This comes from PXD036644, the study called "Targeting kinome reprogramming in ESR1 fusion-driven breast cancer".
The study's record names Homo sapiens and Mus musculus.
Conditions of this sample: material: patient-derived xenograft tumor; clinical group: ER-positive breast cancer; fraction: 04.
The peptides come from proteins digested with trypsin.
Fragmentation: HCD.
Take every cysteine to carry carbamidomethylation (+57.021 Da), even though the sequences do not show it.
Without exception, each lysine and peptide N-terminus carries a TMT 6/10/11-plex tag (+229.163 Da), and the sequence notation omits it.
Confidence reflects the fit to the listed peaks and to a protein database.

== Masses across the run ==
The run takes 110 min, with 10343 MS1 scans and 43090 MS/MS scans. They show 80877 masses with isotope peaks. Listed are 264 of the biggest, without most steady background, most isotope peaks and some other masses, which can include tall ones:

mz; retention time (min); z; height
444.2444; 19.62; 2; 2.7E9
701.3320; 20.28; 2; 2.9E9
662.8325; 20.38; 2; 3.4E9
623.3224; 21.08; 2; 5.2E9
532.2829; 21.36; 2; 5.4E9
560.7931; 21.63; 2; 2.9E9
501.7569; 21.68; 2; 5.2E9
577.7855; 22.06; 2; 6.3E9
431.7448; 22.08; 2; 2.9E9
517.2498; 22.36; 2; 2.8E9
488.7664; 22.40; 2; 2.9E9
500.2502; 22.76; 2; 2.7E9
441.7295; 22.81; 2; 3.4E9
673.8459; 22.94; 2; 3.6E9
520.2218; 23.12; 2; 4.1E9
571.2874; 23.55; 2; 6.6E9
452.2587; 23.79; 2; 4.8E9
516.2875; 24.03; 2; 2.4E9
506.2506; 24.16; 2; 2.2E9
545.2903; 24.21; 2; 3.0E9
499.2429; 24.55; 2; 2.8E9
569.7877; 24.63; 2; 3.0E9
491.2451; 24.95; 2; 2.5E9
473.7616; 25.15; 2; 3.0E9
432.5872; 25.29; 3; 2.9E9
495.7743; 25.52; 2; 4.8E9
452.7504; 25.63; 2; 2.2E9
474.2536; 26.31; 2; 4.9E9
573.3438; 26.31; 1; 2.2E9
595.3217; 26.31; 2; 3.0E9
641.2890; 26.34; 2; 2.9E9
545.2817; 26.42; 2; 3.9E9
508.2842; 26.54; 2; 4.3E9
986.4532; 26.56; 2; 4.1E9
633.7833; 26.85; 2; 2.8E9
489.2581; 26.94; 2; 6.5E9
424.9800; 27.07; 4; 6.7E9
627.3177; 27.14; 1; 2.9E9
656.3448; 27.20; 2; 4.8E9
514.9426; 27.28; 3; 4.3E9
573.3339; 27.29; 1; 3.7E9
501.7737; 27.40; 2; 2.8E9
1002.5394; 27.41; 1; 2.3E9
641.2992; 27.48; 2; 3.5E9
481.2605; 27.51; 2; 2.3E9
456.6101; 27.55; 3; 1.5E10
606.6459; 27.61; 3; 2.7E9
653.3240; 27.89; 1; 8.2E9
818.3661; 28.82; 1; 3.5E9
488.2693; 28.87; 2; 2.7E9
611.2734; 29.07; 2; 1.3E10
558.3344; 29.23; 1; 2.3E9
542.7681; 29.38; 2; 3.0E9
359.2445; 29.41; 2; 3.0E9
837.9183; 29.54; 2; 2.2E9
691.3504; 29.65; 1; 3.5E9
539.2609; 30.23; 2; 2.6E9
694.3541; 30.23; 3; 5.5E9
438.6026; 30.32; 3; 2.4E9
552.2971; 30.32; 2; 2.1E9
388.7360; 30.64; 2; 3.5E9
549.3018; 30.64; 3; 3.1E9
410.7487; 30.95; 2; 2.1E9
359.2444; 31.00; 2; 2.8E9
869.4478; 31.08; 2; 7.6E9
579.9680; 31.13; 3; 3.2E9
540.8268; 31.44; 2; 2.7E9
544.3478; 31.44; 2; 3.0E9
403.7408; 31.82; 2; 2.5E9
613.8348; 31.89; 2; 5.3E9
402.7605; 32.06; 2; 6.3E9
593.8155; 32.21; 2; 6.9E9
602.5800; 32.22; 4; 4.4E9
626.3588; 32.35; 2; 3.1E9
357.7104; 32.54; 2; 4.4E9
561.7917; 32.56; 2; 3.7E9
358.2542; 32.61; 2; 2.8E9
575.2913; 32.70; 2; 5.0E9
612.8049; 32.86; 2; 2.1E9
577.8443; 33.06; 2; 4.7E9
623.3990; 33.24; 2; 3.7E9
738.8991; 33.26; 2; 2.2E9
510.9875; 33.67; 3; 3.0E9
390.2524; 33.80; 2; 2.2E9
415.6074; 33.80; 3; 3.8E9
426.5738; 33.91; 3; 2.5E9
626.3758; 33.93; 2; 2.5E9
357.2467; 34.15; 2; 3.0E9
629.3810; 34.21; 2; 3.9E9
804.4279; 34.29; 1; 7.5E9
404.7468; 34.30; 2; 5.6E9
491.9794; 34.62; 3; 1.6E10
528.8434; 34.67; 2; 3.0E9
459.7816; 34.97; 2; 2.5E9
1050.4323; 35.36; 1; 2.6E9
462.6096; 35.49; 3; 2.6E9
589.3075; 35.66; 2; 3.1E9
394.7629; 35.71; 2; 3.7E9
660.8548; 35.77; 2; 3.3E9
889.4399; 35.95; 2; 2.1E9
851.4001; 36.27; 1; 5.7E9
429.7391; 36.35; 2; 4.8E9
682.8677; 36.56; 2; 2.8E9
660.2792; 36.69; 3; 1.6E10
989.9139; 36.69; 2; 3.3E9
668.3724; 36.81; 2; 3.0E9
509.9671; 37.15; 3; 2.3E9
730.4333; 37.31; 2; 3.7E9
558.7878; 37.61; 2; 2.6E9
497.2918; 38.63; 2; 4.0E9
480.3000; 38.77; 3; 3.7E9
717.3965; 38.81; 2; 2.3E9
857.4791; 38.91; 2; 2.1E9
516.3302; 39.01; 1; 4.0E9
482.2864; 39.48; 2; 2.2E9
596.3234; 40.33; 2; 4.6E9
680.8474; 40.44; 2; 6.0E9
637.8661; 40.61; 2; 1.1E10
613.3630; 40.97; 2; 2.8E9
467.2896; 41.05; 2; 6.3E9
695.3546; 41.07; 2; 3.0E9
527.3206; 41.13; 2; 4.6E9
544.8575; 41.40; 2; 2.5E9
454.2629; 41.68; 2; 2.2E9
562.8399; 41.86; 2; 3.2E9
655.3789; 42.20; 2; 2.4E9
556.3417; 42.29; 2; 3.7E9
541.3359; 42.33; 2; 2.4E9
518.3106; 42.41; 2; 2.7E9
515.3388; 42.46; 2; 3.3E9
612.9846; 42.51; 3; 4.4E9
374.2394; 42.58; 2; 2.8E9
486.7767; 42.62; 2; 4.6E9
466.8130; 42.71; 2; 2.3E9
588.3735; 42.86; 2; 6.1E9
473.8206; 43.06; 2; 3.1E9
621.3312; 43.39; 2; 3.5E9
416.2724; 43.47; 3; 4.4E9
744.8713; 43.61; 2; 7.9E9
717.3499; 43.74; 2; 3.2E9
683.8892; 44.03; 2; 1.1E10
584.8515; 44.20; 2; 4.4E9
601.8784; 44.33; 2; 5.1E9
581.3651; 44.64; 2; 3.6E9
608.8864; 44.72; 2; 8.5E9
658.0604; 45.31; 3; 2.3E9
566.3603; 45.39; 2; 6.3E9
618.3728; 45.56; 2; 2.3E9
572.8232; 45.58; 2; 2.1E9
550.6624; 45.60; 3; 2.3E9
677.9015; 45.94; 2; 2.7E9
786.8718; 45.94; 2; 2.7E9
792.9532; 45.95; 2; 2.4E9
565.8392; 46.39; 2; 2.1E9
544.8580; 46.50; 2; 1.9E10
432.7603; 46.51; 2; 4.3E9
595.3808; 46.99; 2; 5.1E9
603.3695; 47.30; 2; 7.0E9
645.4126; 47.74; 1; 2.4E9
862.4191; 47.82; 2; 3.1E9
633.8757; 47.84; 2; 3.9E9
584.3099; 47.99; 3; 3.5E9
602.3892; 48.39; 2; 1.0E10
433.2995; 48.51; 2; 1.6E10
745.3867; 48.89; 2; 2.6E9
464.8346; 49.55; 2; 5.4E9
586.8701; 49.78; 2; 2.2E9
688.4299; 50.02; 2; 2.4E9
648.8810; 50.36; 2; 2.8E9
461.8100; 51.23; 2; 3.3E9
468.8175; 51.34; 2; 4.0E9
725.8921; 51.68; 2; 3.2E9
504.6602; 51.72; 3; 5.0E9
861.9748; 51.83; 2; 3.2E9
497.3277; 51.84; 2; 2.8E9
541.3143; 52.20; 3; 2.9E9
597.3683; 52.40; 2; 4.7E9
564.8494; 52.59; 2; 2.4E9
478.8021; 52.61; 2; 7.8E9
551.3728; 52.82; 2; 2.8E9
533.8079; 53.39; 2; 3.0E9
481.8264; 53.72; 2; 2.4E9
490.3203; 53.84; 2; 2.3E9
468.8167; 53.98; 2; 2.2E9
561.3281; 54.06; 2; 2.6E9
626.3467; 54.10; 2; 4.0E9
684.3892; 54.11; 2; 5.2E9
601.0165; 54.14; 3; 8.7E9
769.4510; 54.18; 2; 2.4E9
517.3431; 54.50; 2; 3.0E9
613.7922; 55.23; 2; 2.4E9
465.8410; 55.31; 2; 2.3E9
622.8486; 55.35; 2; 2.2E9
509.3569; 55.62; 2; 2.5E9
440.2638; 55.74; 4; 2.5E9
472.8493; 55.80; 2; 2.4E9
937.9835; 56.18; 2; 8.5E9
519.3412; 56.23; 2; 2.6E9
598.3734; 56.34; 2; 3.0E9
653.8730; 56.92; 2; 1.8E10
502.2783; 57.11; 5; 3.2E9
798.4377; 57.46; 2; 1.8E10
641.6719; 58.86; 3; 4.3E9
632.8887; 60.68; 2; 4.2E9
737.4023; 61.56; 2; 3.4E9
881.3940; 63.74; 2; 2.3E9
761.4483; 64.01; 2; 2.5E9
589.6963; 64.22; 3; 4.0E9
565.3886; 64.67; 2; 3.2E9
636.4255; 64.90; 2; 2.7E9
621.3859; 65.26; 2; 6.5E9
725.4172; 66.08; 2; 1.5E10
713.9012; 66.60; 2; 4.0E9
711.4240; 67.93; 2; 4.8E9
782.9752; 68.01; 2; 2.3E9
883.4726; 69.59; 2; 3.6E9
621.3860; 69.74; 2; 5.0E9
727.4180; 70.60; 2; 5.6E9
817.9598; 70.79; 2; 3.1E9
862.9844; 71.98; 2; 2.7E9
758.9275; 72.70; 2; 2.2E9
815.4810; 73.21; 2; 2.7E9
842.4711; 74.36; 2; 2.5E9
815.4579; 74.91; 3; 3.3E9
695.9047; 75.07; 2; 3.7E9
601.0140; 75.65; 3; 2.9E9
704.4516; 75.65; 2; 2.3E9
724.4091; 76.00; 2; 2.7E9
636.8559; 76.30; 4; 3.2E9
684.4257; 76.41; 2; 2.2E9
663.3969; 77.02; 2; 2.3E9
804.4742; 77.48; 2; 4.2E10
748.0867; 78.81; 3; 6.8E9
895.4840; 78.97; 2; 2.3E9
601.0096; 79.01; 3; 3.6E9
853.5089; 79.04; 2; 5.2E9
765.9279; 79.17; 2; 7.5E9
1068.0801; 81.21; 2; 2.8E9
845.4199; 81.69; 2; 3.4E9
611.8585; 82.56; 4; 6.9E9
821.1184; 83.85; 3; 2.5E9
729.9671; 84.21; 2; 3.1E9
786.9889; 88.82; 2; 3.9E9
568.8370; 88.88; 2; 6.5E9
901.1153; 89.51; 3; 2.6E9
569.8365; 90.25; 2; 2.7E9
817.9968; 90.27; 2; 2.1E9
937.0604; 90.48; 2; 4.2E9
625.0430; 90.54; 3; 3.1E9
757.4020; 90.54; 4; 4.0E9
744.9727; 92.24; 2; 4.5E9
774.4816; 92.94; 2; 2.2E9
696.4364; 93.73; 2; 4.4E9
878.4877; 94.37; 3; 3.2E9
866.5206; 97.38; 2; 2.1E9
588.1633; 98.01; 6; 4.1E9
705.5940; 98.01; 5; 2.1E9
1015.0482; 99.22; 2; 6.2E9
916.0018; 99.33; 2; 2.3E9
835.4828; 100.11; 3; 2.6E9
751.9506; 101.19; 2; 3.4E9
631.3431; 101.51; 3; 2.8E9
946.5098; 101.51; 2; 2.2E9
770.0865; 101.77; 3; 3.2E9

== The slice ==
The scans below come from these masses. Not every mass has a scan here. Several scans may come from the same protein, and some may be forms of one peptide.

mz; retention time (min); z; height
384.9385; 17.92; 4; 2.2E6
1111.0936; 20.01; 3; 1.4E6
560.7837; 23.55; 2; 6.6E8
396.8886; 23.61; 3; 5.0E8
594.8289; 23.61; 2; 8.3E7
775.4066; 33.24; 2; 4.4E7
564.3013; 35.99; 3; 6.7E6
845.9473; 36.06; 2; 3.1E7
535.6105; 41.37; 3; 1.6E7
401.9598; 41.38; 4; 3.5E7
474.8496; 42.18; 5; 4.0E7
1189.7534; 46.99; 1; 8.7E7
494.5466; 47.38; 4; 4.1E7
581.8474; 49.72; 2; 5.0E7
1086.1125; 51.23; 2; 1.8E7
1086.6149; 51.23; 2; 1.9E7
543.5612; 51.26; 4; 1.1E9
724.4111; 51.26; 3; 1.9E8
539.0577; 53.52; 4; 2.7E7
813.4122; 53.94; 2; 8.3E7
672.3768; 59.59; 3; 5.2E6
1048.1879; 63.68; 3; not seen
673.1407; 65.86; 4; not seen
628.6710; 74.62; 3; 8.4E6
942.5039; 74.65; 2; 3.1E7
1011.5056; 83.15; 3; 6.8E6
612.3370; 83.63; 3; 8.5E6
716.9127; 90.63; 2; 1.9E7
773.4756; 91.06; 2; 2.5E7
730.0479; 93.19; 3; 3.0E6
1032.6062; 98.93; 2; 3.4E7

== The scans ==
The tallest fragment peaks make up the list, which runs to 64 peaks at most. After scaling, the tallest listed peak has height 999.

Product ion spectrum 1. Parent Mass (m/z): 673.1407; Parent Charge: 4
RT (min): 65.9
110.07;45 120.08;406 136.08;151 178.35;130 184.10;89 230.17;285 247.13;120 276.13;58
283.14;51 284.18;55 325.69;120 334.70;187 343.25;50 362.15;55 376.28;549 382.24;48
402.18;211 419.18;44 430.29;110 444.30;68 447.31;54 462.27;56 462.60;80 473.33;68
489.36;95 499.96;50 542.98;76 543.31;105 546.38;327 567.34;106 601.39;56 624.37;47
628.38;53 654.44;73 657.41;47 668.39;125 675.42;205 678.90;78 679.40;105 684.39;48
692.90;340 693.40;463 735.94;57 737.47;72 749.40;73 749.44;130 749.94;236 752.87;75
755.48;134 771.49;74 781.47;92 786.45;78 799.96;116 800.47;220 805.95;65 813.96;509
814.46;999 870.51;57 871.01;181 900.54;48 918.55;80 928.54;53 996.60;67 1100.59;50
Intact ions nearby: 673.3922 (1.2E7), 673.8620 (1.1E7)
Match: RKPENTAELEIFQEGIK
Assignment confidence: 99%
Peaks accounted for: 120.08 is F immonium, 230.17 is cleaved tag, 376.28 is y1, 462.27 is b8 3+, 462.60 is b8 3+ 13C, 489.36 is y2, 499.96 is b9 3+, 542.98 is b10 3+, 543.31 is b10 3+ 13C, 546.38 is y3, 628.38 is b7 2+, 657.41 is y4-H2O, 675.42 is y4, 684.39 is b8-NH3 2+, 692.90 is b8 2+, 693.40 is b8 2+ 13C, 749.44 is b9 2+, 749.94 is b9 2+ 13C, 786.45 is y5-NH3, 813.96 is b10 2+, 870.51 is b11 2+

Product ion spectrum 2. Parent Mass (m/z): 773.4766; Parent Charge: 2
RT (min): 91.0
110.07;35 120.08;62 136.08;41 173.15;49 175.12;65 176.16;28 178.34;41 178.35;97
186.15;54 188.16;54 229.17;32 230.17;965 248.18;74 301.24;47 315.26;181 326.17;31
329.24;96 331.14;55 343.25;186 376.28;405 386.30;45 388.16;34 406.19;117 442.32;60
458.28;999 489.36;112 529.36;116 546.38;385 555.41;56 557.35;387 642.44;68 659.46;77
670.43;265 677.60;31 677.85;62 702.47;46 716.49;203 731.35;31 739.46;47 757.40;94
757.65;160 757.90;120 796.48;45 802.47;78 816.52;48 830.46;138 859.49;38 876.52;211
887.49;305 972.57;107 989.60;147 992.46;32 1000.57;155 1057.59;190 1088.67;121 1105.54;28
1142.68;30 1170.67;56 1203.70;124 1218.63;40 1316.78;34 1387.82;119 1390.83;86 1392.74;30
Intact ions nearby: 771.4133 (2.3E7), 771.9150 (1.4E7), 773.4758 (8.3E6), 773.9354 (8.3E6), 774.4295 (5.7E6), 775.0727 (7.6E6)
Match: IDVLCGIGIK
Assignment confidence: 99%
Peaks accounted for: 230.17 is cleaved tag, 315.26 is a1, 331.14 is int LCG, 343.25 is b1, 376.28 is y1, 388.16 is int CGIG, 458.28 is b2, 489.36 is y2, 529.36 is a3, 546.38 is y3, 557.35 is b3, 642.44 is y4-NH3, 659.46 is y4, 670.43 is b4, 716.49 is y5, 802.47 is a5, 830.46 is b5, 859.49 is y6-NH3, 876.52 is y6, 887.49 is b6, 972.57 is y7-NH3, 989.60 is y7, 1000.57 is b7, 1057.59 is b8, 1088.67 is y8, 1142.68 is a9, 1170.67 is b9, 1203.70 is y9
Likely co-fragmented peptide: VILFNPLDACR/2 at m/z 773.93, with 175.12 is y1, 406.19 is y3, 442.32 is b2, 555.41 is b3, 702.47 is b4, 731.35 is y6, 816.52 is b5, 992.46 is y8, 1105.54 is y9, 1218.63 is y10

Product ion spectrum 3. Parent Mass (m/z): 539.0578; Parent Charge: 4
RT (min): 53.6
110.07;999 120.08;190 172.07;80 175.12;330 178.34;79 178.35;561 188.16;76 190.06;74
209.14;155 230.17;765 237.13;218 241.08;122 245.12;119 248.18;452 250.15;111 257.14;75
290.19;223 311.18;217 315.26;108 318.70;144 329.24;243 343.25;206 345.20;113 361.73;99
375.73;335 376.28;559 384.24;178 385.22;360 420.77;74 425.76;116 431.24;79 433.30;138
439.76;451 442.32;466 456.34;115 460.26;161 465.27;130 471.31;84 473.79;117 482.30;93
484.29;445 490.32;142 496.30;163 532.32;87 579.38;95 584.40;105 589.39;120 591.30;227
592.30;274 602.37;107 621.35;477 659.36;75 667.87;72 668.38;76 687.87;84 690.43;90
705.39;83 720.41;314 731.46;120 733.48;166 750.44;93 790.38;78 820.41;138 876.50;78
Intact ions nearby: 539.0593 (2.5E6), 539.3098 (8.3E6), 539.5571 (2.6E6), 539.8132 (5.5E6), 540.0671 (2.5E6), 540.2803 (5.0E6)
Match: VIHGNQIATNGVVHVID[Dehydrated]R
Assignment confidence: 90%
Peaks accounted for: 110.07 is H immonium, 172.07 is int GN, 175.12 is y1, 209.14 is int VH-CO, 230.17 is cleaved tag, 237.13 is int VH, 290.19 is b3 2+, 311.18 is y5 2+, 318.70 is b4 2+, 329.24 is b1, 375.73 is b5 2+, 385.22 is y3, 431.24 is b6-NH3 2+, 439.76 is b6 2+, 442.32 is b2, 484.29 is y4, 496.30 is b7 2+, 579.38 is b3, 621.35 is y5, 659.36 is b11-NH3 2+, 667.87 is b11 2+, 668.38 is b11 2+ 13C, 720.41 is y6, 750.44 is b5, 876.50 is y8

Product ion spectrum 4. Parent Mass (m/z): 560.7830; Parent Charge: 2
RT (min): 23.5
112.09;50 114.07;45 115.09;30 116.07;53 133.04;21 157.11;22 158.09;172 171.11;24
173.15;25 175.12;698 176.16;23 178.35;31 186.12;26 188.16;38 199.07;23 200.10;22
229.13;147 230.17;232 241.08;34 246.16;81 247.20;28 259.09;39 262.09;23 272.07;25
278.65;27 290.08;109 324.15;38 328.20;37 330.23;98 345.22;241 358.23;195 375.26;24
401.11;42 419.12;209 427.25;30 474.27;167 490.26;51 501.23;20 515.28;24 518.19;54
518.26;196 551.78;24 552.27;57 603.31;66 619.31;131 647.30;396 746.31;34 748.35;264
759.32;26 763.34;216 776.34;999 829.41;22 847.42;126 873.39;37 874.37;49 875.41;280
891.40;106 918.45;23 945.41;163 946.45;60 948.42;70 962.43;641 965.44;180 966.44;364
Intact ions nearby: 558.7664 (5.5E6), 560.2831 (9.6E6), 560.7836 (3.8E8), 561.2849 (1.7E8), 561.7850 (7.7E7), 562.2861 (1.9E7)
Match: QCEEVAR
Assignment confidence: 99%
Peaks accounted for: 112.09 is R-NH3 immonium, 133.04 is C(cam) immonium, 157.11 is y1-H2O, 158.09 is y1-NH3, 171.11 is int VA, 175.12 is y1, 229.13 is y2-NH3, 230.17 is cleaved tag, 241.08 is int EE-H2O, 246.16 is y2, 259.09 is int EE, 262.09 is int CE-CO, 272.07 is int CE-H2O, 290.08 is int CE, 328.20 is y3-NH3, 330.23 is a1, 345.22 is y3, 358.23 is b1, 401.11 is int CEE-H2O, 419.12 is int CEE, 474.27 is y4, 490.26 is a2, 501.23 is b2-NH3, 518.19 is int CEEV, 518.26 is b2, 551.78 is prec-H2O 2+, 552.27 is prec-NH3 2+, 603.31 is y5, 619.31 is a3, 647.30 is b3, 746.31 is y6-NH3, 748.35 is a4, 759.32 is b4-NH3, 763.34 is y6, 776.34 is b4, 847.42 is a5, 875.41 is b5, 918.45 is a6, 946.45 is b6

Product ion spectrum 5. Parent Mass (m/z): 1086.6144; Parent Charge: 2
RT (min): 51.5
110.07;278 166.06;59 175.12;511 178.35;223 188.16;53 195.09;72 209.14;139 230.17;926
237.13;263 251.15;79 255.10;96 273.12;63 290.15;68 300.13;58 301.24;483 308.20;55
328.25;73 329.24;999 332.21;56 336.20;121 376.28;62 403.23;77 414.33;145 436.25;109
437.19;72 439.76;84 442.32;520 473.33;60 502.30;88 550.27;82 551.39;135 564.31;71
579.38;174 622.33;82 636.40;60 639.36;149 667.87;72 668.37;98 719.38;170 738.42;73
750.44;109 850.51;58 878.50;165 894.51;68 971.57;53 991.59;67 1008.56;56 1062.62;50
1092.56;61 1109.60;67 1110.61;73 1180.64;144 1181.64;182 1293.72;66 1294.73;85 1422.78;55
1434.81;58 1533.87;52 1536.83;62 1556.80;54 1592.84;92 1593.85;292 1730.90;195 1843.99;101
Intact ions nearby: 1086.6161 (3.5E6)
Match: VIHGNQIATNGVVHVIDR at M+1
Assignment confidence: 99%
Peaks accounted for: 110.07 is H immonium, 175.12 is y1, 195.09 is int HG, 209.14 is int VH-CO, 230.17 is cleaved tag, 237.13 is int VH, 251.15 is int IH, 273.12 is y2-NH3, 290.15 is y2, 300.13 is int GNQ, 301.24 is a1, 329.24 is b1, 336.20 is int VVH, 403.23 is y3, 414.33 is a2, 437.19 is int HGNQ, 442.32 is b2, 502.30 is y4, 551.39 is a3, 579.38 is b3, 622.33 is y5-NH3, 636.40 is b4, 639.36 is y5, 667.87 is b11 2+, 668.37 is b11 2+ 13C, 738.42 is y6, 750.44 is b5, 850.51 is a6, 878.50 is b6, 894.51 is y8, 991.59 is b7, 1008.56 is y9, 1062.62 is b8, 1109.60 is y10, 1110.61 is y10 13C, 1180.64 is y11, 1181.64 is y11 13C, 1293.72 is y12, 1294.73 is y12 13C, 1592.84 is y15, 1593.85 is y15 13C

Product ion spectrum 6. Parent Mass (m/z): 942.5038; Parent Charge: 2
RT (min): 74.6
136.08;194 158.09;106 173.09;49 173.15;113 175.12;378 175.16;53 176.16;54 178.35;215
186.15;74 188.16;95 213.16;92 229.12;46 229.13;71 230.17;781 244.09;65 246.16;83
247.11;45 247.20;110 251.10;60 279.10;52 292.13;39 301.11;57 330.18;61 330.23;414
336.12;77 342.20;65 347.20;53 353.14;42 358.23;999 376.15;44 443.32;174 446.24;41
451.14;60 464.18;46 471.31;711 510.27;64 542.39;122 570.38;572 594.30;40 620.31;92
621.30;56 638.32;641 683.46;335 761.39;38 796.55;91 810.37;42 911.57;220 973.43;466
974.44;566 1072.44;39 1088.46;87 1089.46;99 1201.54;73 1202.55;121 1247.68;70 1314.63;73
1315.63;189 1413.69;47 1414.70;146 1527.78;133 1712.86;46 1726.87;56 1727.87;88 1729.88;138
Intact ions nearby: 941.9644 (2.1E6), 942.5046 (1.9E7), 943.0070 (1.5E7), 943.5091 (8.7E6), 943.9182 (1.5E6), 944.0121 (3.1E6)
Match: QLVLIDYGDQYTAR
Assignment confidence: 99%
Peaks accounted for: 136.08 is Y immonium, 158.09 is y1-NH3, 173.09 is int TA, 175.12 is y1, 213.16 is int LV, 229.12 is int ID, 229.13 is y2-NH3, 230.17 is cleaved tag, 244.09 is int DQ, 246.16 is y2, 251.10 is int DY-CO, 279.10 is int DY, 292.13 is int QY, 301.11 is int GDQ, 330.18 is y3-NH3, 330.23 is a1, 336.12 is int DYG, 342.20 is int LID, 347.20 is y3, 358.23 is b1, 443.32 is a2, 451.14 is int DYGD, 464.18 is int YGDQ, 471.31 is b2, 510.27 is y4, 542.39 is a3, 570.38 is b3, 620.31 is y5-H2O, 621.30 is y5-NH3, 638.32 is y5, 683.46 is b4, 796.55 is b5, 810.37 is y7, 911.57 is b6, 973.43 is y8, 974.44 is y8 13C, 1088.46 is y9, 1089.46 is y9 13C, 1201.54 is y10, 1314.63 is y11, 1413.69 is y12

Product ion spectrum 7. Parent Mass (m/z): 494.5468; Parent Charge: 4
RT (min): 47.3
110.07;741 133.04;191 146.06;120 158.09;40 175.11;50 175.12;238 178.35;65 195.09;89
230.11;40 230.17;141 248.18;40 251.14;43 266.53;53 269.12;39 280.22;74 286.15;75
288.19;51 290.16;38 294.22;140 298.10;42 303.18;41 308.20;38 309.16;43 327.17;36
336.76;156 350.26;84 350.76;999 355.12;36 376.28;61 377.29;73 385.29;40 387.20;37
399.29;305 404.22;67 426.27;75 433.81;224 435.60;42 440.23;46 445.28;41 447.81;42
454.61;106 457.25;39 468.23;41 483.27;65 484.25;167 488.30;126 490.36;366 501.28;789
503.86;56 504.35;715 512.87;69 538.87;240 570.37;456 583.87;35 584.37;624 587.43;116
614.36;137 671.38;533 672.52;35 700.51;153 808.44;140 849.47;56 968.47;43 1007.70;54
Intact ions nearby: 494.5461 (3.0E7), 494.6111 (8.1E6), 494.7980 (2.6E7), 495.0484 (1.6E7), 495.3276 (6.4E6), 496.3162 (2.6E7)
Match: KLPPLCHGLPTQR
Assignment confidence: 99%
Peaks accounted for: 110.07 is H immonium, 133.04 is C(cam) immonium, 158.09 is y1-NH3, 175.12 is y1, 195.09 is int HG, 230.11 is int TQ, 230.17 is cleaved tag, 251.14 is y4 2+, 286.15 is y2-NH3, 294.22 is b1 2+, 298.10 is int CH, 303.18 is y2, 308.20 is int LPP, 309.16 is int PTQ-H2O, 327.17 is int PTQ, 350.76 is b2 2+, 355.12 is int CHG, 387.20 is y3-NH3, 399.29 is b3 2+, 404.22 is y3, 435.60 is b7 3+, 447.81 is b4 2+, 454.61 is b8 3+, 468.23 is int PPLC, 483.27 is y4-H2O, 484.25 is y4-NH3, 501.28 is y4, 504.35 is b5 2+, 584.37 is b6 2+, 587.43 is b1, 614.36 is y5, 671.38 is y6, 672.52 is a2, 700.51 is b2, 808.44 is y7, 968.47 is y8, 1007.70 is b5

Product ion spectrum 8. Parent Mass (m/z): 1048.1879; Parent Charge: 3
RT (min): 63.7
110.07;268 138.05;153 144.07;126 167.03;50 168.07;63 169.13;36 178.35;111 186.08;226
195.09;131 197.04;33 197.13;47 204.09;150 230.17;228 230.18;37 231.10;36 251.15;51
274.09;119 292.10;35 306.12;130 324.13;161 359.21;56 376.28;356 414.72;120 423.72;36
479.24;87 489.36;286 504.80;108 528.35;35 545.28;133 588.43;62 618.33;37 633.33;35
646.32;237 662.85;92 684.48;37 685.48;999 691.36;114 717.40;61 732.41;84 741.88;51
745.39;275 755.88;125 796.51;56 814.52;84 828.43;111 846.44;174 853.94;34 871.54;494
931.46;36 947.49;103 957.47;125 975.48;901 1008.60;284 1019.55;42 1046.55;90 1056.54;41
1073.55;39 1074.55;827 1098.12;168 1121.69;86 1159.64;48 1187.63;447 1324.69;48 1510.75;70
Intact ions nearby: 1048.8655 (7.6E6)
Match: EGETVTEVIHGEPVIK with O-linked sugar of composition HexNAc1Hex1NeuAc2 (+947.323 Da) (unlocalised)
Assignment confidence: 90%
Peaks accounted for: 110.07 is H immonium, 138.05 is HexNAc fragment, 144.07 is HexNAc fragment, 168.07 is HexNAc-2H2O, 169.13 is int PV-CO, 186.08 is HexNAc-H2O, 195.09 is int HG, 197.13 is int PV, 204.09 is HexNAc, 230.17 is cleaved tag, 231.10 is int ET, 251.15 is int IH, 274.09 is NeuAc-H2O, 292.10 is NeuAc, 306.12 is int HGE-H2O, 324.13 is int HGE, 359.21 is b1, 376.28 is y1, 489.36 is y2, 504.80 is y7 2+, 545.28 is b3, 588.43 is y3, 618.33 is a4, 646.32 is b4, 662.85 is b10 2+, 685.48 is y4, 691.36 is b11 2+, 717.40 is a5, 732.41 is Y0 3+, 745.39 is b5, 755.88 is b12 2+, 796.51 is y5-H2O, 814.52 is y5, 828.43 is b6-H2O, 846.44 is b6, 853.94 is b14 2+, 871.54 is y6, 947.49 is a7, 957.47 is b7-H2O, 975.48 is b7, 1008.60 is y7, 1046.55 is a8, 1056.54 is b8-H2O, 1074.55 is b8, 1098.12 is Y0 2+, 1121.69 is y8, 1159.64 is a9, 1187.63 is b9, 1324.69 is b10, 1510.75 is b12

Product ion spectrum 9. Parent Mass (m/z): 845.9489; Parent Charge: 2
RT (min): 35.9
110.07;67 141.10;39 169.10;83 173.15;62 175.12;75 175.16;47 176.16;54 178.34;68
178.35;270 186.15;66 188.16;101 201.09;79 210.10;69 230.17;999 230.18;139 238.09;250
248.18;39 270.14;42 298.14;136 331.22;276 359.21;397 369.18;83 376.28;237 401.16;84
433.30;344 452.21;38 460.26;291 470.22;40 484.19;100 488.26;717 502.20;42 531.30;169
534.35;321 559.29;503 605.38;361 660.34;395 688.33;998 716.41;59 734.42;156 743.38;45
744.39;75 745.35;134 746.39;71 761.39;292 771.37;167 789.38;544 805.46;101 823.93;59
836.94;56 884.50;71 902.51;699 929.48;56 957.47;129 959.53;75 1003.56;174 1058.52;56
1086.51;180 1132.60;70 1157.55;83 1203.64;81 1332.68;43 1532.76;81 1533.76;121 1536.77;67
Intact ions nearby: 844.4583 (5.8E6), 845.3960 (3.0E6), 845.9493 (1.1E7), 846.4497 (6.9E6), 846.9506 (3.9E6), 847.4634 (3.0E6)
Match: EEAETPAEATGK
Assignment confidence: 99%
Peaks accounted for: 141.10 is int PA-CO, 169.10 is int PA, 201.09 is int EA, 230.17 is cleaved tag, 270.14 is int TPA, 298.14 is int PAE, 331.22 is a1, 359.21 is b1, 369.18 is int PAEA, 376.28 is y1, 433.30 is y2, 460.26 is a2, 470.22 is int PAEAT, 488.26 is b2, 531.30 is a3, 534.35 is y3, 559.29 is b3, 605.38 is y4, 660.34 is a4, 688.33 is b4, 716.41 is y5-H2O, 734.42 is y5, 761.39 is a5, 771.37 is b5-H2O, 789.38 is b5, 805.46 is y6, 836.94 is prec-H2O 2+, 884.50 is y7-H2O, 902.51 is y7, 929.48 is a7, 957.47 is b7, 1003.56 is y8, 1058.52 is a8, 1086.51 is b8, 1132.60 is y9, 1157.55 is b9, 1203.64 is y10, 1332.68 is y11

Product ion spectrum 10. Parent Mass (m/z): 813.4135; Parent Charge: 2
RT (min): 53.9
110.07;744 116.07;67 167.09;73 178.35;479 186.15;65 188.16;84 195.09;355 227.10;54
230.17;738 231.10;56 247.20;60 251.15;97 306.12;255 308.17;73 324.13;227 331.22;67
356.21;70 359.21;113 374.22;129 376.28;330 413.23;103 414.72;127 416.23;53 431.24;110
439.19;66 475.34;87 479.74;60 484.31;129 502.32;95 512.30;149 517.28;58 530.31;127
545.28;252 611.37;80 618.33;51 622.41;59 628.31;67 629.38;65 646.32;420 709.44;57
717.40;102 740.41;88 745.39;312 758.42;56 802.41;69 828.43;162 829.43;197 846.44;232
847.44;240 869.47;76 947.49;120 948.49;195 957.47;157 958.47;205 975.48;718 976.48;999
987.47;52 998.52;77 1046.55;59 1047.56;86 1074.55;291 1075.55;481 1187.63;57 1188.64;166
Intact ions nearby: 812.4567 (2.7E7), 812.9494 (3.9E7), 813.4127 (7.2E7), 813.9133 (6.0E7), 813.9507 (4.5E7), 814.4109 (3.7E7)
Match: EGETVTEVIHGEP
Assignment confidence: 99%
Peaks accounted for: 110.07 is H immonium, 116.07 is y1, 227.10 is y2-H2O, 230.17 is cleaved tag, 306.12 is int HGE-H2O, 308.17 is int IHG, 324.13 is int HGE, 331.22 is a1, 359.21 is b1, 416.23 is b2, 439.19 is y4, 517.28 is a3, 545.28 is b3, 618.33 is a4, 628.31 is b4-H2O, 646.32 is b4, 717.40 is a5, 745.39 is b5, 828.43 is b6-H2O, 846.44 is b6, 847.44 is b6 13C, 947.49 is a7, 957.47 is b7-H2O, 975.48 is b7, 1046.55 is a8, 1074.55 is b8, 1187.63 is b9

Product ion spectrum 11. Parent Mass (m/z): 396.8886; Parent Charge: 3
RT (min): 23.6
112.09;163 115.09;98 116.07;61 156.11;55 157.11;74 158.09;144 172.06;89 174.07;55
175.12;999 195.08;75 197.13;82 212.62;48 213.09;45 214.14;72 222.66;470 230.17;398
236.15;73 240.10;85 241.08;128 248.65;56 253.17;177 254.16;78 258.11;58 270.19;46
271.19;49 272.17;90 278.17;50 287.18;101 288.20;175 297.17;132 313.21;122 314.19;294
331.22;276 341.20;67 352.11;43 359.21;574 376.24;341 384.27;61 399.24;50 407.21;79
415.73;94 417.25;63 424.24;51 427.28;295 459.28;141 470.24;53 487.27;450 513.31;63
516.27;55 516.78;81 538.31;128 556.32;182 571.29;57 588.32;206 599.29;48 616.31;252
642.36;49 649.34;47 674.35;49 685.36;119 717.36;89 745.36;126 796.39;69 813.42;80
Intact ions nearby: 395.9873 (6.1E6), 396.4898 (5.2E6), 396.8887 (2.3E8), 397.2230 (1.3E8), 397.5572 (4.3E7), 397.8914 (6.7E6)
Match: EQEELRR
Assignment confidence: 99%
Peaks accounted for: 112.09 is R-NH3 immonium, 157.11 is y1-H2O, 158.09 is y1-NH3, 175.12 is y1, 214.14 is y3-NH3 2+, 222.66 is y3 2+, 230.17 is cleaved tag, 240.10 is int QE-H2O, 258.11 is int QE, 270.19 is int LR, 278.17 is y4-H2O 2+, 287.18 is y4 2+, 313.21 is y2-H2O, 314.19 is y2-NH3, 331.22 is y2, 359.21 is b1, 399.24 is int ELR, 407.21 is y6-NH3 2+, 415.73 is y6 2+, 427.28 is y3-NH3, 459.28 is a2, 470.24 is b2-NH3, 487.27 is b2, 556.32 is y4-NH3, 588.32 is a3, 599.29 is b3-NH3, 616.31 is b3, 685.36 is y5-NH3, 717.36 is a4, 745.36 is b4, 813.42 is y6-NH3

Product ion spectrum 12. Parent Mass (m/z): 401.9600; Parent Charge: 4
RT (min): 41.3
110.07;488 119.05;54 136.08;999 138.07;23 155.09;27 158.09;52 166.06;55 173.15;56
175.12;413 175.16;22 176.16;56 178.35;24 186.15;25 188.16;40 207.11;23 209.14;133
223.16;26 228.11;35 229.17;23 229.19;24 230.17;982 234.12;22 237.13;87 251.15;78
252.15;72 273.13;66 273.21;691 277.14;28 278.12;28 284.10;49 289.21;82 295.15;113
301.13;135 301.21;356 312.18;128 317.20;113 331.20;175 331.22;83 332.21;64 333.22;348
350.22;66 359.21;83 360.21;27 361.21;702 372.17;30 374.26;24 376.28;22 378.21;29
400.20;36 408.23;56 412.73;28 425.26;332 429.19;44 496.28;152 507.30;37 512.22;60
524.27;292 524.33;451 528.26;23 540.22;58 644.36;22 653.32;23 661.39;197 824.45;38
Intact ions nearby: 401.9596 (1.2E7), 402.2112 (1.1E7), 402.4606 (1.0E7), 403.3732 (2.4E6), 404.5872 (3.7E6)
Match: MYEGAYHVLHR
Assignment confidence: 99%
Peaks accounted for: 110.07 is H immonium, 136.08 is Y immonium, 158.09 is y1-NH3, 175.12 is y1, 209.14 is int HV-CO, 223.16 is int LH-CO, 230.17 is cleaved tag, 237.13 is int HV, 251.15 is int LH, 273.13 is int YH-CO, 295.15 is y2-NH3, 301.13 is int YH, 312.18 is y2, 331.20 is y5 2+, 333.22 is a1, 350.22 is int HVL, 361.21 is b1, 372.17 is int AYH, 400.20 is int YHV, 408.23 is y3-NH3, 412.73 is y6 2+, 425.26 is y3, 429.19 is int GAYH, 496.28 is a2, 507.30 is y4-NH3, 524.27 is b2, 524.33 is y4, 644.36 is y5-NH3, 653.32 is b3, 661.39 is y5, 824.45 is y6

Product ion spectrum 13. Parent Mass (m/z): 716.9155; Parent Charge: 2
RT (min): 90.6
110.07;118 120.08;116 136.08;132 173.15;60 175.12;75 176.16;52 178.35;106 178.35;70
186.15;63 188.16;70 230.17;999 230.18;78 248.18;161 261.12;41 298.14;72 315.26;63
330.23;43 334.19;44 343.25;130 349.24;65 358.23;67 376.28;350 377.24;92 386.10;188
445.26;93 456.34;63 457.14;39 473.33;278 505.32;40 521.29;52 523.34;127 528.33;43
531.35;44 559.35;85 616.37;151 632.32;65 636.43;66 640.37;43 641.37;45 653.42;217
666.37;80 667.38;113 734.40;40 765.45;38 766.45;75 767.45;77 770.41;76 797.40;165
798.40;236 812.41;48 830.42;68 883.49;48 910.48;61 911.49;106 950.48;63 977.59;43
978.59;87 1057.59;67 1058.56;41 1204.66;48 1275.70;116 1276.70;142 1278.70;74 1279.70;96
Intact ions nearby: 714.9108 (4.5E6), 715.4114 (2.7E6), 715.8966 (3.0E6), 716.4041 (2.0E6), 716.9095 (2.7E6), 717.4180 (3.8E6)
Match: FGSFEIFK
Assignment confidence: 98%
Peaks accounted for: 120.08 is F immonium, 230.17 is cleaved tag, 349.24 is a1, 376.28 is y1, 377.24 is b1, 521.29 is b3, 523.34 is y2, 636.43 is y3, 797.40 is b5, 910.48 is b6

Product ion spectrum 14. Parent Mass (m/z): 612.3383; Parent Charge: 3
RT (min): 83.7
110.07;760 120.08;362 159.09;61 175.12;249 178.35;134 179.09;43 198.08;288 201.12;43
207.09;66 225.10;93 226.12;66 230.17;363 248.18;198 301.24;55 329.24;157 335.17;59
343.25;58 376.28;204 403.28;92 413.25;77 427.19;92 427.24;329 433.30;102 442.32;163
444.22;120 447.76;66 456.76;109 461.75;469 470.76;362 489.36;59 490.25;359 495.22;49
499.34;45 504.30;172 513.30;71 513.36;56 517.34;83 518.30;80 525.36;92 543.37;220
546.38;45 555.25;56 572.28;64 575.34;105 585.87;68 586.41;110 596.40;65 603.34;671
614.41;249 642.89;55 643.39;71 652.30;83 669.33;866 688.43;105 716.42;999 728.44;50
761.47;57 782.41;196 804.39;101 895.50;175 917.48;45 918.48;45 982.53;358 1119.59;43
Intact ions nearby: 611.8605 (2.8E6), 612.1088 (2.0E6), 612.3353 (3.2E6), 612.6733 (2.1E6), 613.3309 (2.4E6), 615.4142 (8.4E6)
Match: MELLHSLLPQGPDR
Assignment confidence: 99%
Peaks accounted for: 110.07 is H immonium, 175.12 is y1, 201.12 is int SL, 207.09 is int HS-H2O, 225.10 is int HS, 226.12 is int PQ, 230.17 is cleaved tag, 335.17 is y6 2+, 427.19 is y4-NH3, 427.24 is b5 2+, 444.22 is y4, 461.75 is b6-H2O 2+, 470.76 is b6 2+, 490.25 is b2, 495.22 is int PQGPD, 518.30 is b7-H2O 2+, 555.25 is y5-NH3, 572.28 is y5, 575.34 is a3, 603.34 is b3, 652.30 is y6-NH3, 669.33 is y6, 688.43 is a4, 716.42 is b4, 782.41 is y7, 895.50 is y8, 982.53 is y9, 1119.59 is y10

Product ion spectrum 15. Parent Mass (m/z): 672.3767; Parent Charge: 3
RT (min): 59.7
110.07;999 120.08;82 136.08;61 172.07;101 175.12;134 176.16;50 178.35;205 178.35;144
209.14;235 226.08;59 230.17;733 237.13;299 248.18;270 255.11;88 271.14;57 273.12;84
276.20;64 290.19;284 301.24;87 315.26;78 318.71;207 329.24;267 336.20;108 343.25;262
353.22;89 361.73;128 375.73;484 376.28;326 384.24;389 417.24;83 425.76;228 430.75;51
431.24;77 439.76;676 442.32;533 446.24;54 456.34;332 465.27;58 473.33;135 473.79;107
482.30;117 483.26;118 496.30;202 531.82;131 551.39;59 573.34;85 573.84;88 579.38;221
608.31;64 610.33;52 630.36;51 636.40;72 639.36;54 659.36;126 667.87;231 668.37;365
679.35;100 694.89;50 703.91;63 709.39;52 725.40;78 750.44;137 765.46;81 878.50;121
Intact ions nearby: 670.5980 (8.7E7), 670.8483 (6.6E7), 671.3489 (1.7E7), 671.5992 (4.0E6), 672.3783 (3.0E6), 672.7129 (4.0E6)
Compared with scan 3, this peptide measures about 138.09 Da lighter. Recurring here: that scan's b3, b3 2+, b4 2+, b5, b5 2+, b6 2+, b7 2+ and b11 2+. Moved by the same mass: scan 3's y5 to 483.26 (y4 here).
Match: VIHGNQIATNGVVHVID
Assignment confidence: 99%
Peaks accounted for: 110.07 is H immonium, 172.07 is int GN, 209.14 is int VH-CO, 230.17 is cleaved tag, 237.13 is int VH, 255.11 is int TNG-H2O, 271.14 is int NGV, 273.12 is int TNG, 290.19 is b3 2+, 301.24 is a1, 318.71 is b4 2+, 329.24 is b1, 336.20 is int VVH, 375.73 is b5 2+, 430.75 is b6-H2O 2+, 431.24 is b6-NH3 2+, 439.76 is b6 2+, 442.32 is b2, 483.26 is y4, 496.30 is b7 2+, 531.82 is b8 2+, 551.39 is a3, 573.34 is b9-H2O 2+, 573.84 is b9-H2O 2+ 13C, 579.38 is b3, 630.36 is b10-H2O 2+, 636.40 is b4, 639.36 is b10 2+, 659.36 is b11-NH3 2+, 667.87 is b11 2+, 668.37 is b11 2+ 13C, 750.44 is b5, 878.50 is b6

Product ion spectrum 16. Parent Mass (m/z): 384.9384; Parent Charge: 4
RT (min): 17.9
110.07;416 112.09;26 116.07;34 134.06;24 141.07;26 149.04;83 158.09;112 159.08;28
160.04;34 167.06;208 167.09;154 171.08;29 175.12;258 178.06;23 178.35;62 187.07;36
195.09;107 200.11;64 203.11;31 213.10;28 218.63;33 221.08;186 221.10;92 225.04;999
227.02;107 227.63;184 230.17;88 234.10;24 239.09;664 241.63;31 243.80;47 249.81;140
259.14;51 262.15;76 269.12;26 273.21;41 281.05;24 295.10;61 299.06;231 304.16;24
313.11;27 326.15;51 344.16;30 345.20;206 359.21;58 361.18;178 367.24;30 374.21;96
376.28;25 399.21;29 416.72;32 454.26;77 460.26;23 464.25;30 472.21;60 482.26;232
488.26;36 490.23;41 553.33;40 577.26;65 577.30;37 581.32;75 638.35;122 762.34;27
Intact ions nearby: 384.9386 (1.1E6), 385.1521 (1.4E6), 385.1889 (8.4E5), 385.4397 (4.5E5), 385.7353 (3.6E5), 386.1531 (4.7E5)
Match: DHVGHGQSEGER
Assignment confidence: 99%
Peaks accounted for: 110.07 is H immonium, 112.09 is R-NH3 immonium, 158.09 is y1-NH3, 175.12 is y1, 230.17 is cleaved tag, 241.63 is b2 2+, 259.14 is b5 3+, 304.16 is y2, 344.16 is y3-NH3, 345.20 is b1, 361.18 is y3, 416.72 is b6 2+, 454.26 is a2, 464.25 is b2-H2O, 472.21 is y4-H2O, 482.26 is b2, 490.23 is y4, 553.33 is a3, 577.26 is y5, 581.32 is b3, 638.35 is b4, 762.34 is y7

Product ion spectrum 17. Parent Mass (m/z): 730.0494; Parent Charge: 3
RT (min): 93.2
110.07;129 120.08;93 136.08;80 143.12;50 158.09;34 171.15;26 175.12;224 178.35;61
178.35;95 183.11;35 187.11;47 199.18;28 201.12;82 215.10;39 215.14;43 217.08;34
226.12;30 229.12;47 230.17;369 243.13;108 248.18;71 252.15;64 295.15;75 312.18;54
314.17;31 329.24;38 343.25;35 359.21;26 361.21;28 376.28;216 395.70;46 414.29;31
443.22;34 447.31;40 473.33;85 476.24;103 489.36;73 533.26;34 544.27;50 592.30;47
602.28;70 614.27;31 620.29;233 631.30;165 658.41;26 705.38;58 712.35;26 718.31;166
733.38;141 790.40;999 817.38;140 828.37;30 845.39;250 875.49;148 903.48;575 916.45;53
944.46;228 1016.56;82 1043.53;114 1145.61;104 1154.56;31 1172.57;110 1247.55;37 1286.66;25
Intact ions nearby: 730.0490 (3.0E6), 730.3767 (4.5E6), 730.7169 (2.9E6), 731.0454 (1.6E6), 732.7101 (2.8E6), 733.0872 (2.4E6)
Match: MDGSLGLIEVVDVSTMHR
Assignment confidence: 99%
Peaks accounted for: 110.07 is H immonium, 158.09 is y1-NH3, 175.12 is y1, 183.11 is int SL-H2O, 187.11 is int VS, 201.12 is int SL, 215.10 is int VD, 215.14 is int IE-CO, 229.12 is int EV, 230.17 is cleaved tag, 243.13 is int IE, 295.15 is y2-NH3, 312.18 is y2, 314.17 is int VVD, 361.21 is b1, 443.22 is y3, 476.24 is b2, 533.26 is b3, 544.27 is y4, 592.30 is a4, 602.28 is b4-H2O, 614.27 is y5-NH3, 620.29 is b4, 631.30 is y5, 705.38 is a5, 712.35 is y6-H2O, 733.38 is b5, 790.40 is b6, 828.37 is y7-NH3, 845.39 is y7, 875.49 is a7, 903.48 is b7, 944.46 is y8, 1016.56 is b8, 1043.53 is y9, 1145.61 is b9, 1154.56 is y10-H2O, 1172.57 is y10

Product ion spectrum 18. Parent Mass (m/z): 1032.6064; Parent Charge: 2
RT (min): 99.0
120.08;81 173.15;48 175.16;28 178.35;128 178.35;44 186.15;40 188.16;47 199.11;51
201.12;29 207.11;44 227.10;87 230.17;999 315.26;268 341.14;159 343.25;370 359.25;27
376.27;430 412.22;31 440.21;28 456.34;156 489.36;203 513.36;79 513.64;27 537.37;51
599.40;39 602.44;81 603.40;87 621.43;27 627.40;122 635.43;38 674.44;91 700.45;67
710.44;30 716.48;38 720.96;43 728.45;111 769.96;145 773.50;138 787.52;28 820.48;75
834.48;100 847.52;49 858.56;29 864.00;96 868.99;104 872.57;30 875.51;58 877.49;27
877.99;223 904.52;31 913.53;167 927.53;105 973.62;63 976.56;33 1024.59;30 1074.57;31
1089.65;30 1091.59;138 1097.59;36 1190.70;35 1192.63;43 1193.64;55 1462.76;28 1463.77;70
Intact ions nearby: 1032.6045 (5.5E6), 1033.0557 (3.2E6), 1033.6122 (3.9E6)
Match: ILGNTFTDTVGNILK
Assignment confidence: 99%
Peaks accounted for: 120.08 is F immonium, 201.12 is int TV, 230.17 is cleaved tag, 315.26 is a1, 343.25 is b1, 359.25 is y1-NH3, 376.27 is y1, 456.34 is b2, 489.36 is y2, 513.36 is b3, 599.40 is a4, 602.44 is y3, 627.40 is b4, 700.45 is a5, 710.44 is b5-H2O, 716.48 is y4, 728.45 is b5, 773.50 is y5, 847.52 is a6, 872.57 is y6, 875.51 is b6, 973.62 is y7, 976.56 is b7, 1074.57 is b8-NH3, 1091.59 is b8, 1192.63 is b9, 1193.64 is b9 13C, 1462.76 is b12

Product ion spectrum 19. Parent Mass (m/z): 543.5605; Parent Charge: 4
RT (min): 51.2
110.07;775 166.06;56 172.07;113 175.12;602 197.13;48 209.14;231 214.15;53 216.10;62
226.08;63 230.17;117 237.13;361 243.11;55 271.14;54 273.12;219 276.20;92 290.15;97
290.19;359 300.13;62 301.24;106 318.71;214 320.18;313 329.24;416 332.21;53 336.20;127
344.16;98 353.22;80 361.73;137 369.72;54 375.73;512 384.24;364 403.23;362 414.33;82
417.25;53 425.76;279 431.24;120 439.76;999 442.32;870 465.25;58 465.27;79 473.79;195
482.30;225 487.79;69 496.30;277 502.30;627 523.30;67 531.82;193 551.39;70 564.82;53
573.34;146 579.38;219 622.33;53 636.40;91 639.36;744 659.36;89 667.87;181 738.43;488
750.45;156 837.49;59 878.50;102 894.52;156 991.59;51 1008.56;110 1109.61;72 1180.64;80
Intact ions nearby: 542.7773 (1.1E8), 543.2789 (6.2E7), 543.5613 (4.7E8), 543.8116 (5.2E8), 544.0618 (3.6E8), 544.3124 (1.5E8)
Relative to scan 3, the neutral mass is about 18.01 Da heavier. The peaks in common include scan 3's b3 2+, b4 2+, b5, b5 2+, b6 2+, b7 2+, b11 2+ and y1. Moved by the same mass, divided by the ion's charge: that scan's y3 to 403.23, y4 to 502.30, y5 to 639.36, y5 2+ to 320.18, y6 to 738.43.
Match: VIHGNQIATNGVVHVIDR
Assignment confidence: 99%
Peaks accounted for: 110.07 is H immonium, 172.07 is int GN, 175.12 is y1, 209.14 is int VH-CO, 216.10 is int TN, 230.17 is cleaved tag, 237.13 is int VH, 243.11 is int NQ, 271.14 is int NGV, 273.12 is y2-NH3, 290.15 is y2, 290.19 is b3 2+, 300.13 is int GNQ, 301.24 is a1, 318.71 is b4 2+, 320.18 is y5 2+, 329.24 is b1, 336.20 is int VVH, 344.16 is int ATNG, 369.72 is y6 2+, 375.73 is b5 2+, 403.23 is y3, 414.33 is a2, 431.24 is b6-NH3 2+, 439.76 is b6 2+, 442.32 is b2, 465.25 is int HVID, 487.79 is b7-NH3 2+, 496.30 is b7 2+, 502.30 is y4, 523.30 is b8-NH3 2+, 531.82 is b8 2+, 551.39 is a3, 573.34 is b9-H2O 2+, 579.38 is b3, 622.33 is y5-NH3, 636.40 is b4, 639.36 is y5, 659.36 is b11-NH3 2+, 667.87 is b11 2+, 738.43 is y6, 750.45 is b5, 837.49 is y7, 878.50 is b6, 894.52 is y8, 991.59 is b7, 1008.56 is y9, 1109.61 is y10, 1180.64 is y11

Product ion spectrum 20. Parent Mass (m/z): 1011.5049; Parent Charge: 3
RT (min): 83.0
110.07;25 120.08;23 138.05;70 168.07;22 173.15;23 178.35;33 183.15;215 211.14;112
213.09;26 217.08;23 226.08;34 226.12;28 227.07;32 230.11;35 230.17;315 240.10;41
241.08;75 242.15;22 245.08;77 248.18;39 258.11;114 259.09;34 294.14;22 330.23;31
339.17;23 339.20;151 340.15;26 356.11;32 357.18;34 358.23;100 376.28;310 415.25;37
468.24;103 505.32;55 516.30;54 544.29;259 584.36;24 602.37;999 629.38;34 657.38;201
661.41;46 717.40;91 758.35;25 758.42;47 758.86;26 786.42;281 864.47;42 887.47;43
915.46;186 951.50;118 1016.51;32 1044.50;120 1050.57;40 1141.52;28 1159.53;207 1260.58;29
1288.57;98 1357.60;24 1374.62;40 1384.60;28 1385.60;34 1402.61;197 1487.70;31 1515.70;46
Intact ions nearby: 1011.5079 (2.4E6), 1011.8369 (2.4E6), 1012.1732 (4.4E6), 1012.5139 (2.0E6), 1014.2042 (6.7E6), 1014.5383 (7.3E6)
Match: QGELEEEDENLPIQEVSFDPEK
Assignment confidence: 99%
Peaks accounted for: 120.08 is F immonium, 183.15 is int LP-CO, 211.14 is int LP, 213.09 is int DP, 217.08 is int ED-CO, 227.07 is int ED-H2O, 230.11 is int QE-CO, 230.17 is cleaved tag, 240.10 is int QE-H2O, 241.08 is int EE-H2O, 242.15 is int IQ, 245.08 is int ED, 258.11 is int QE, 259.09 is int EE, 330.23 is a1, 339.17 is int ENL-H2O, 339.20 is int PIQ, 357.18 is int ENL, 358.23 is b1, 376.28 is y1, 415.25 is b2, 468.24 is int PIQE, 505.32 is y2, 516.30 is a3, 544.29 is b3, 584.36 is y3-H2O, 602.37 is y3, 629.38 is a4, 657.38 is b4, 717.40 is y4, 758.42 is a5, 786.42 is b5, 864.47 is y5, 887.47 is a6, 915.46 is b6, 951.50 is y6, 1016.51 is a7, 1044.50 is b7, 1050.57 is y7, 1141.52 is b8-H2O, 1159.53 is b8, 1260.58 is a9, 1288.57 is b9, 1374.62 is a10, 1384.60 is b10-H2O, 1385.60 is b10-NH3, 1402.61 is b10, 1487.70 is a11, 1515.70 is b11

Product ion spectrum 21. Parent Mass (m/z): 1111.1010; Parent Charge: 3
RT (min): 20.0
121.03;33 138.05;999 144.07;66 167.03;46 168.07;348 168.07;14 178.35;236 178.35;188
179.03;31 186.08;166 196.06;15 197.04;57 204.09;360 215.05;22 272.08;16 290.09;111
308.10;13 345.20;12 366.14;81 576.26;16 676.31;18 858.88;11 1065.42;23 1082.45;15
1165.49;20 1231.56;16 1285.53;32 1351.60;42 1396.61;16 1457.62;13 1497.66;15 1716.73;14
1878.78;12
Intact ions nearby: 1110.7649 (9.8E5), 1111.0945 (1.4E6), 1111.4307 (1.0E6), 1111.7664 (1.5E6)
Match: unidentified

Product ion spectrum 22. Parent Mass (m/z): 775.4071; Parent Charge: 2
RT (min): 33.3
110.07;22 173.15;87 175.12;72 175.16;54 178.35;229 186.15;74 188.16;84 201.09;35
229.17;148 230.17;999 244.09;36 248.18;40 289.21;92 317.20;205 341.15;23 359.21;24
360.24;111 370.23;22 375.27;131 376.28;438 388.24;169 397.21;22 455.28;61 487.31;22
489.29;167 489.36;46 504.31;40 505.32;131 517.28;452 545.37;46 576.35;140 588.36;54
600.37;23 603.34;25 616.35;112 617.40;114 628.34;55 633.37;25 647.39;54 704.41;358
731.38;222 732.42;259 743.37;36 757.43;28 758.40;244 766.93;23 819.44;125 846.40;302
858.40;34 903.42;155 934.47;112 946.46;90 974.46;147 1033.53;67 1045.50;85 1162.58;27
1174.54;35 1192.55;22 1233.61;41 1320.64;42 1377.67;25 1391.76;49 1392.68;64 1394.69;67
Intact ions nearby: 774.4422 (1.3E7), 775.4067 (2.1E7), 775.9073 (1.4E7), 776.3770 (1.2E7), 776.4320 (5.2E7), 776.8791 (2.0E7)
Match: SAEVDDGAAEK
Assignment confidence: 99%
Peaks accounted for: 201.09 is int AE, 230.17 is cleaved tag, 244.09 is int DGA, 289.21 is a1, 317.20 is b1, 360.24 is a2, 370.23 is b2-H2O, 376.28 is y1, 388.24 is b2, 487.31 is y2-H2O, 489.29 is a3, 505.32 is y2, 517.28 is b3, 576.35 is y3, 588.36 is a4, 616.35 is b4, 647.39 is y4, 704.41 is y5, 731.38 is b5, 819.44 is y6, 846.40 is b6, 903.42 is b7, 934.47 is y7, 946.46 is a8, 974.46 is b8, 1033.53 is y8, 1045.50 is b9, 1162.58 is y9, 1174.54 is b10, 1233.61 is y10

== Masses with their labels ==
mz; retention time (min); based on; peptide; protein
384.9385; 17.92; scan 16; DHVGHGQSEGER; Mgll
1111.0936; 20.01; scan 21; unknown; -
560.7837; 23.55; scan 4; QCEEVAR; GALK1
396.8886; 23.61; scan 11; EQEELRR; PSPC1 (or a close relative)
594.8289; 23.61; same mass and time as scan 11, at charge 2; EQEELRR; PSPC1 (or a close relative)
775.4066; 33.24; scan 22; SAEVDDGAAEK; HEATR5A
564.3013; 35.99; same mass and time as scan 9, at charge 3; EEAETPAEATGK; KRI1
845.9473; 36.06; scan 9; EEAETPAEATGK; KRI1
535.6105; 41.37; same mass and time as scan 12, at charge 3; MYEGAYHVLHR; Mgll
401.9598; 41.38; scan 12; MYEGAYHVLHR; Mgll
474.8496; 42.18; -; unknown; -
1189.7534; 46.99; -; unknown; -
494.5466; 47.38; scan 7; KLPPLCHGLPTQR; TMX2
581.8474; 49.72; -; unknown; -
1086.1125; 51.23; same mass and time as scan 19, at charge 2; VIHGNQIATNGVVHVIDR; Postn
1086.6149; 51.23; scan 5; VIHGNQIATNGVVHVIDR at M+1; Postn
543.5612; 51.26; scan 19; VIHGNQIATNGVVHVIDR; Postn
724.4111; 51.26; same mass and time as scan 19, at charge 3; VIHGNQIATNGVVHVIDR; Postn
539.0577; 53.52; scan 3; VIHGNQIATNGVVHVID[Dehydrated]R; Postn
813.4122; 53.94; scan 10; EGETVTEVIHGEP; Postn
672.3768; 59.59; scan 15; VIHGNQIATNGVVHVID; Postn
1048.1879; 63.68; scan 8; EGETVTEVIHGEPVIK with O-linked sugar of composition HexNAc1Hex1NeuAc2 (+947.323 Da) (unlocalised); Postn
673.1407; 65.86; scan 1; RKPENTAELEIFQEGIK; HEATR5A
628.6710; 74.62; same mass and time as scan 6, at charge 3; QLVLIDYGDQYTAR; NME7
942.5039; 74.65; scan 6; QLVLIDYGDQYTAR; NME7
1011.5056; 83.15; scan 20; QGELEEEDENLPIQEVSFDPEK; HERC1
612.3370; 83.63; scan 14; MELLHSLLPQGPDR; HERC1
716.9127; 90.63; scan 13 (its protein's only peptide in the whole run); FGSFEIFK; SELENOO (rests on one peptide)
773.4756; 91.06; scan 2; IDVLCGIGIK; HERC1
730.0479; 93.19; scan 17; MDGSLGLIEVVDVSTMHR; HERC1
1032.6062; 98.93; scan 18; ILGNTFTDTVGNILK; HEATR5A

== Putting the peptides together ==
- Scans 1, 18 and 22: 3 peptides of HEAT repeat-containing protein 5A (HEATR5A, Q86XA9, Homo sapiens). These scans cover residues 129-143, 1647-1657 and 1909-1925 of its 2040 residues.
- Scans 2, 14, 17 and 20: 4 peptides of Probable E3 ubiquitin-protein ligase HERC1 (HERC1, Q15751, Homo sapiens). These scans cover residues 861-874, 2018-2039, 3555-3572 and 4233-4242 of its 4861 residues.
- Scans 3, 5, 8, 10, 15 and 19: 4 peptides of Periostin (Postn, Q62009, Mus musculus). These scans cover residues 213-230 and 718-733 of its 838 residues.
- Scans 12 and 16: 2 peptides of Monoglyceride lipase (Mgll, O35678, Mus musculus). These scans cover residues 76-87 and 263-273 of its 303 residues.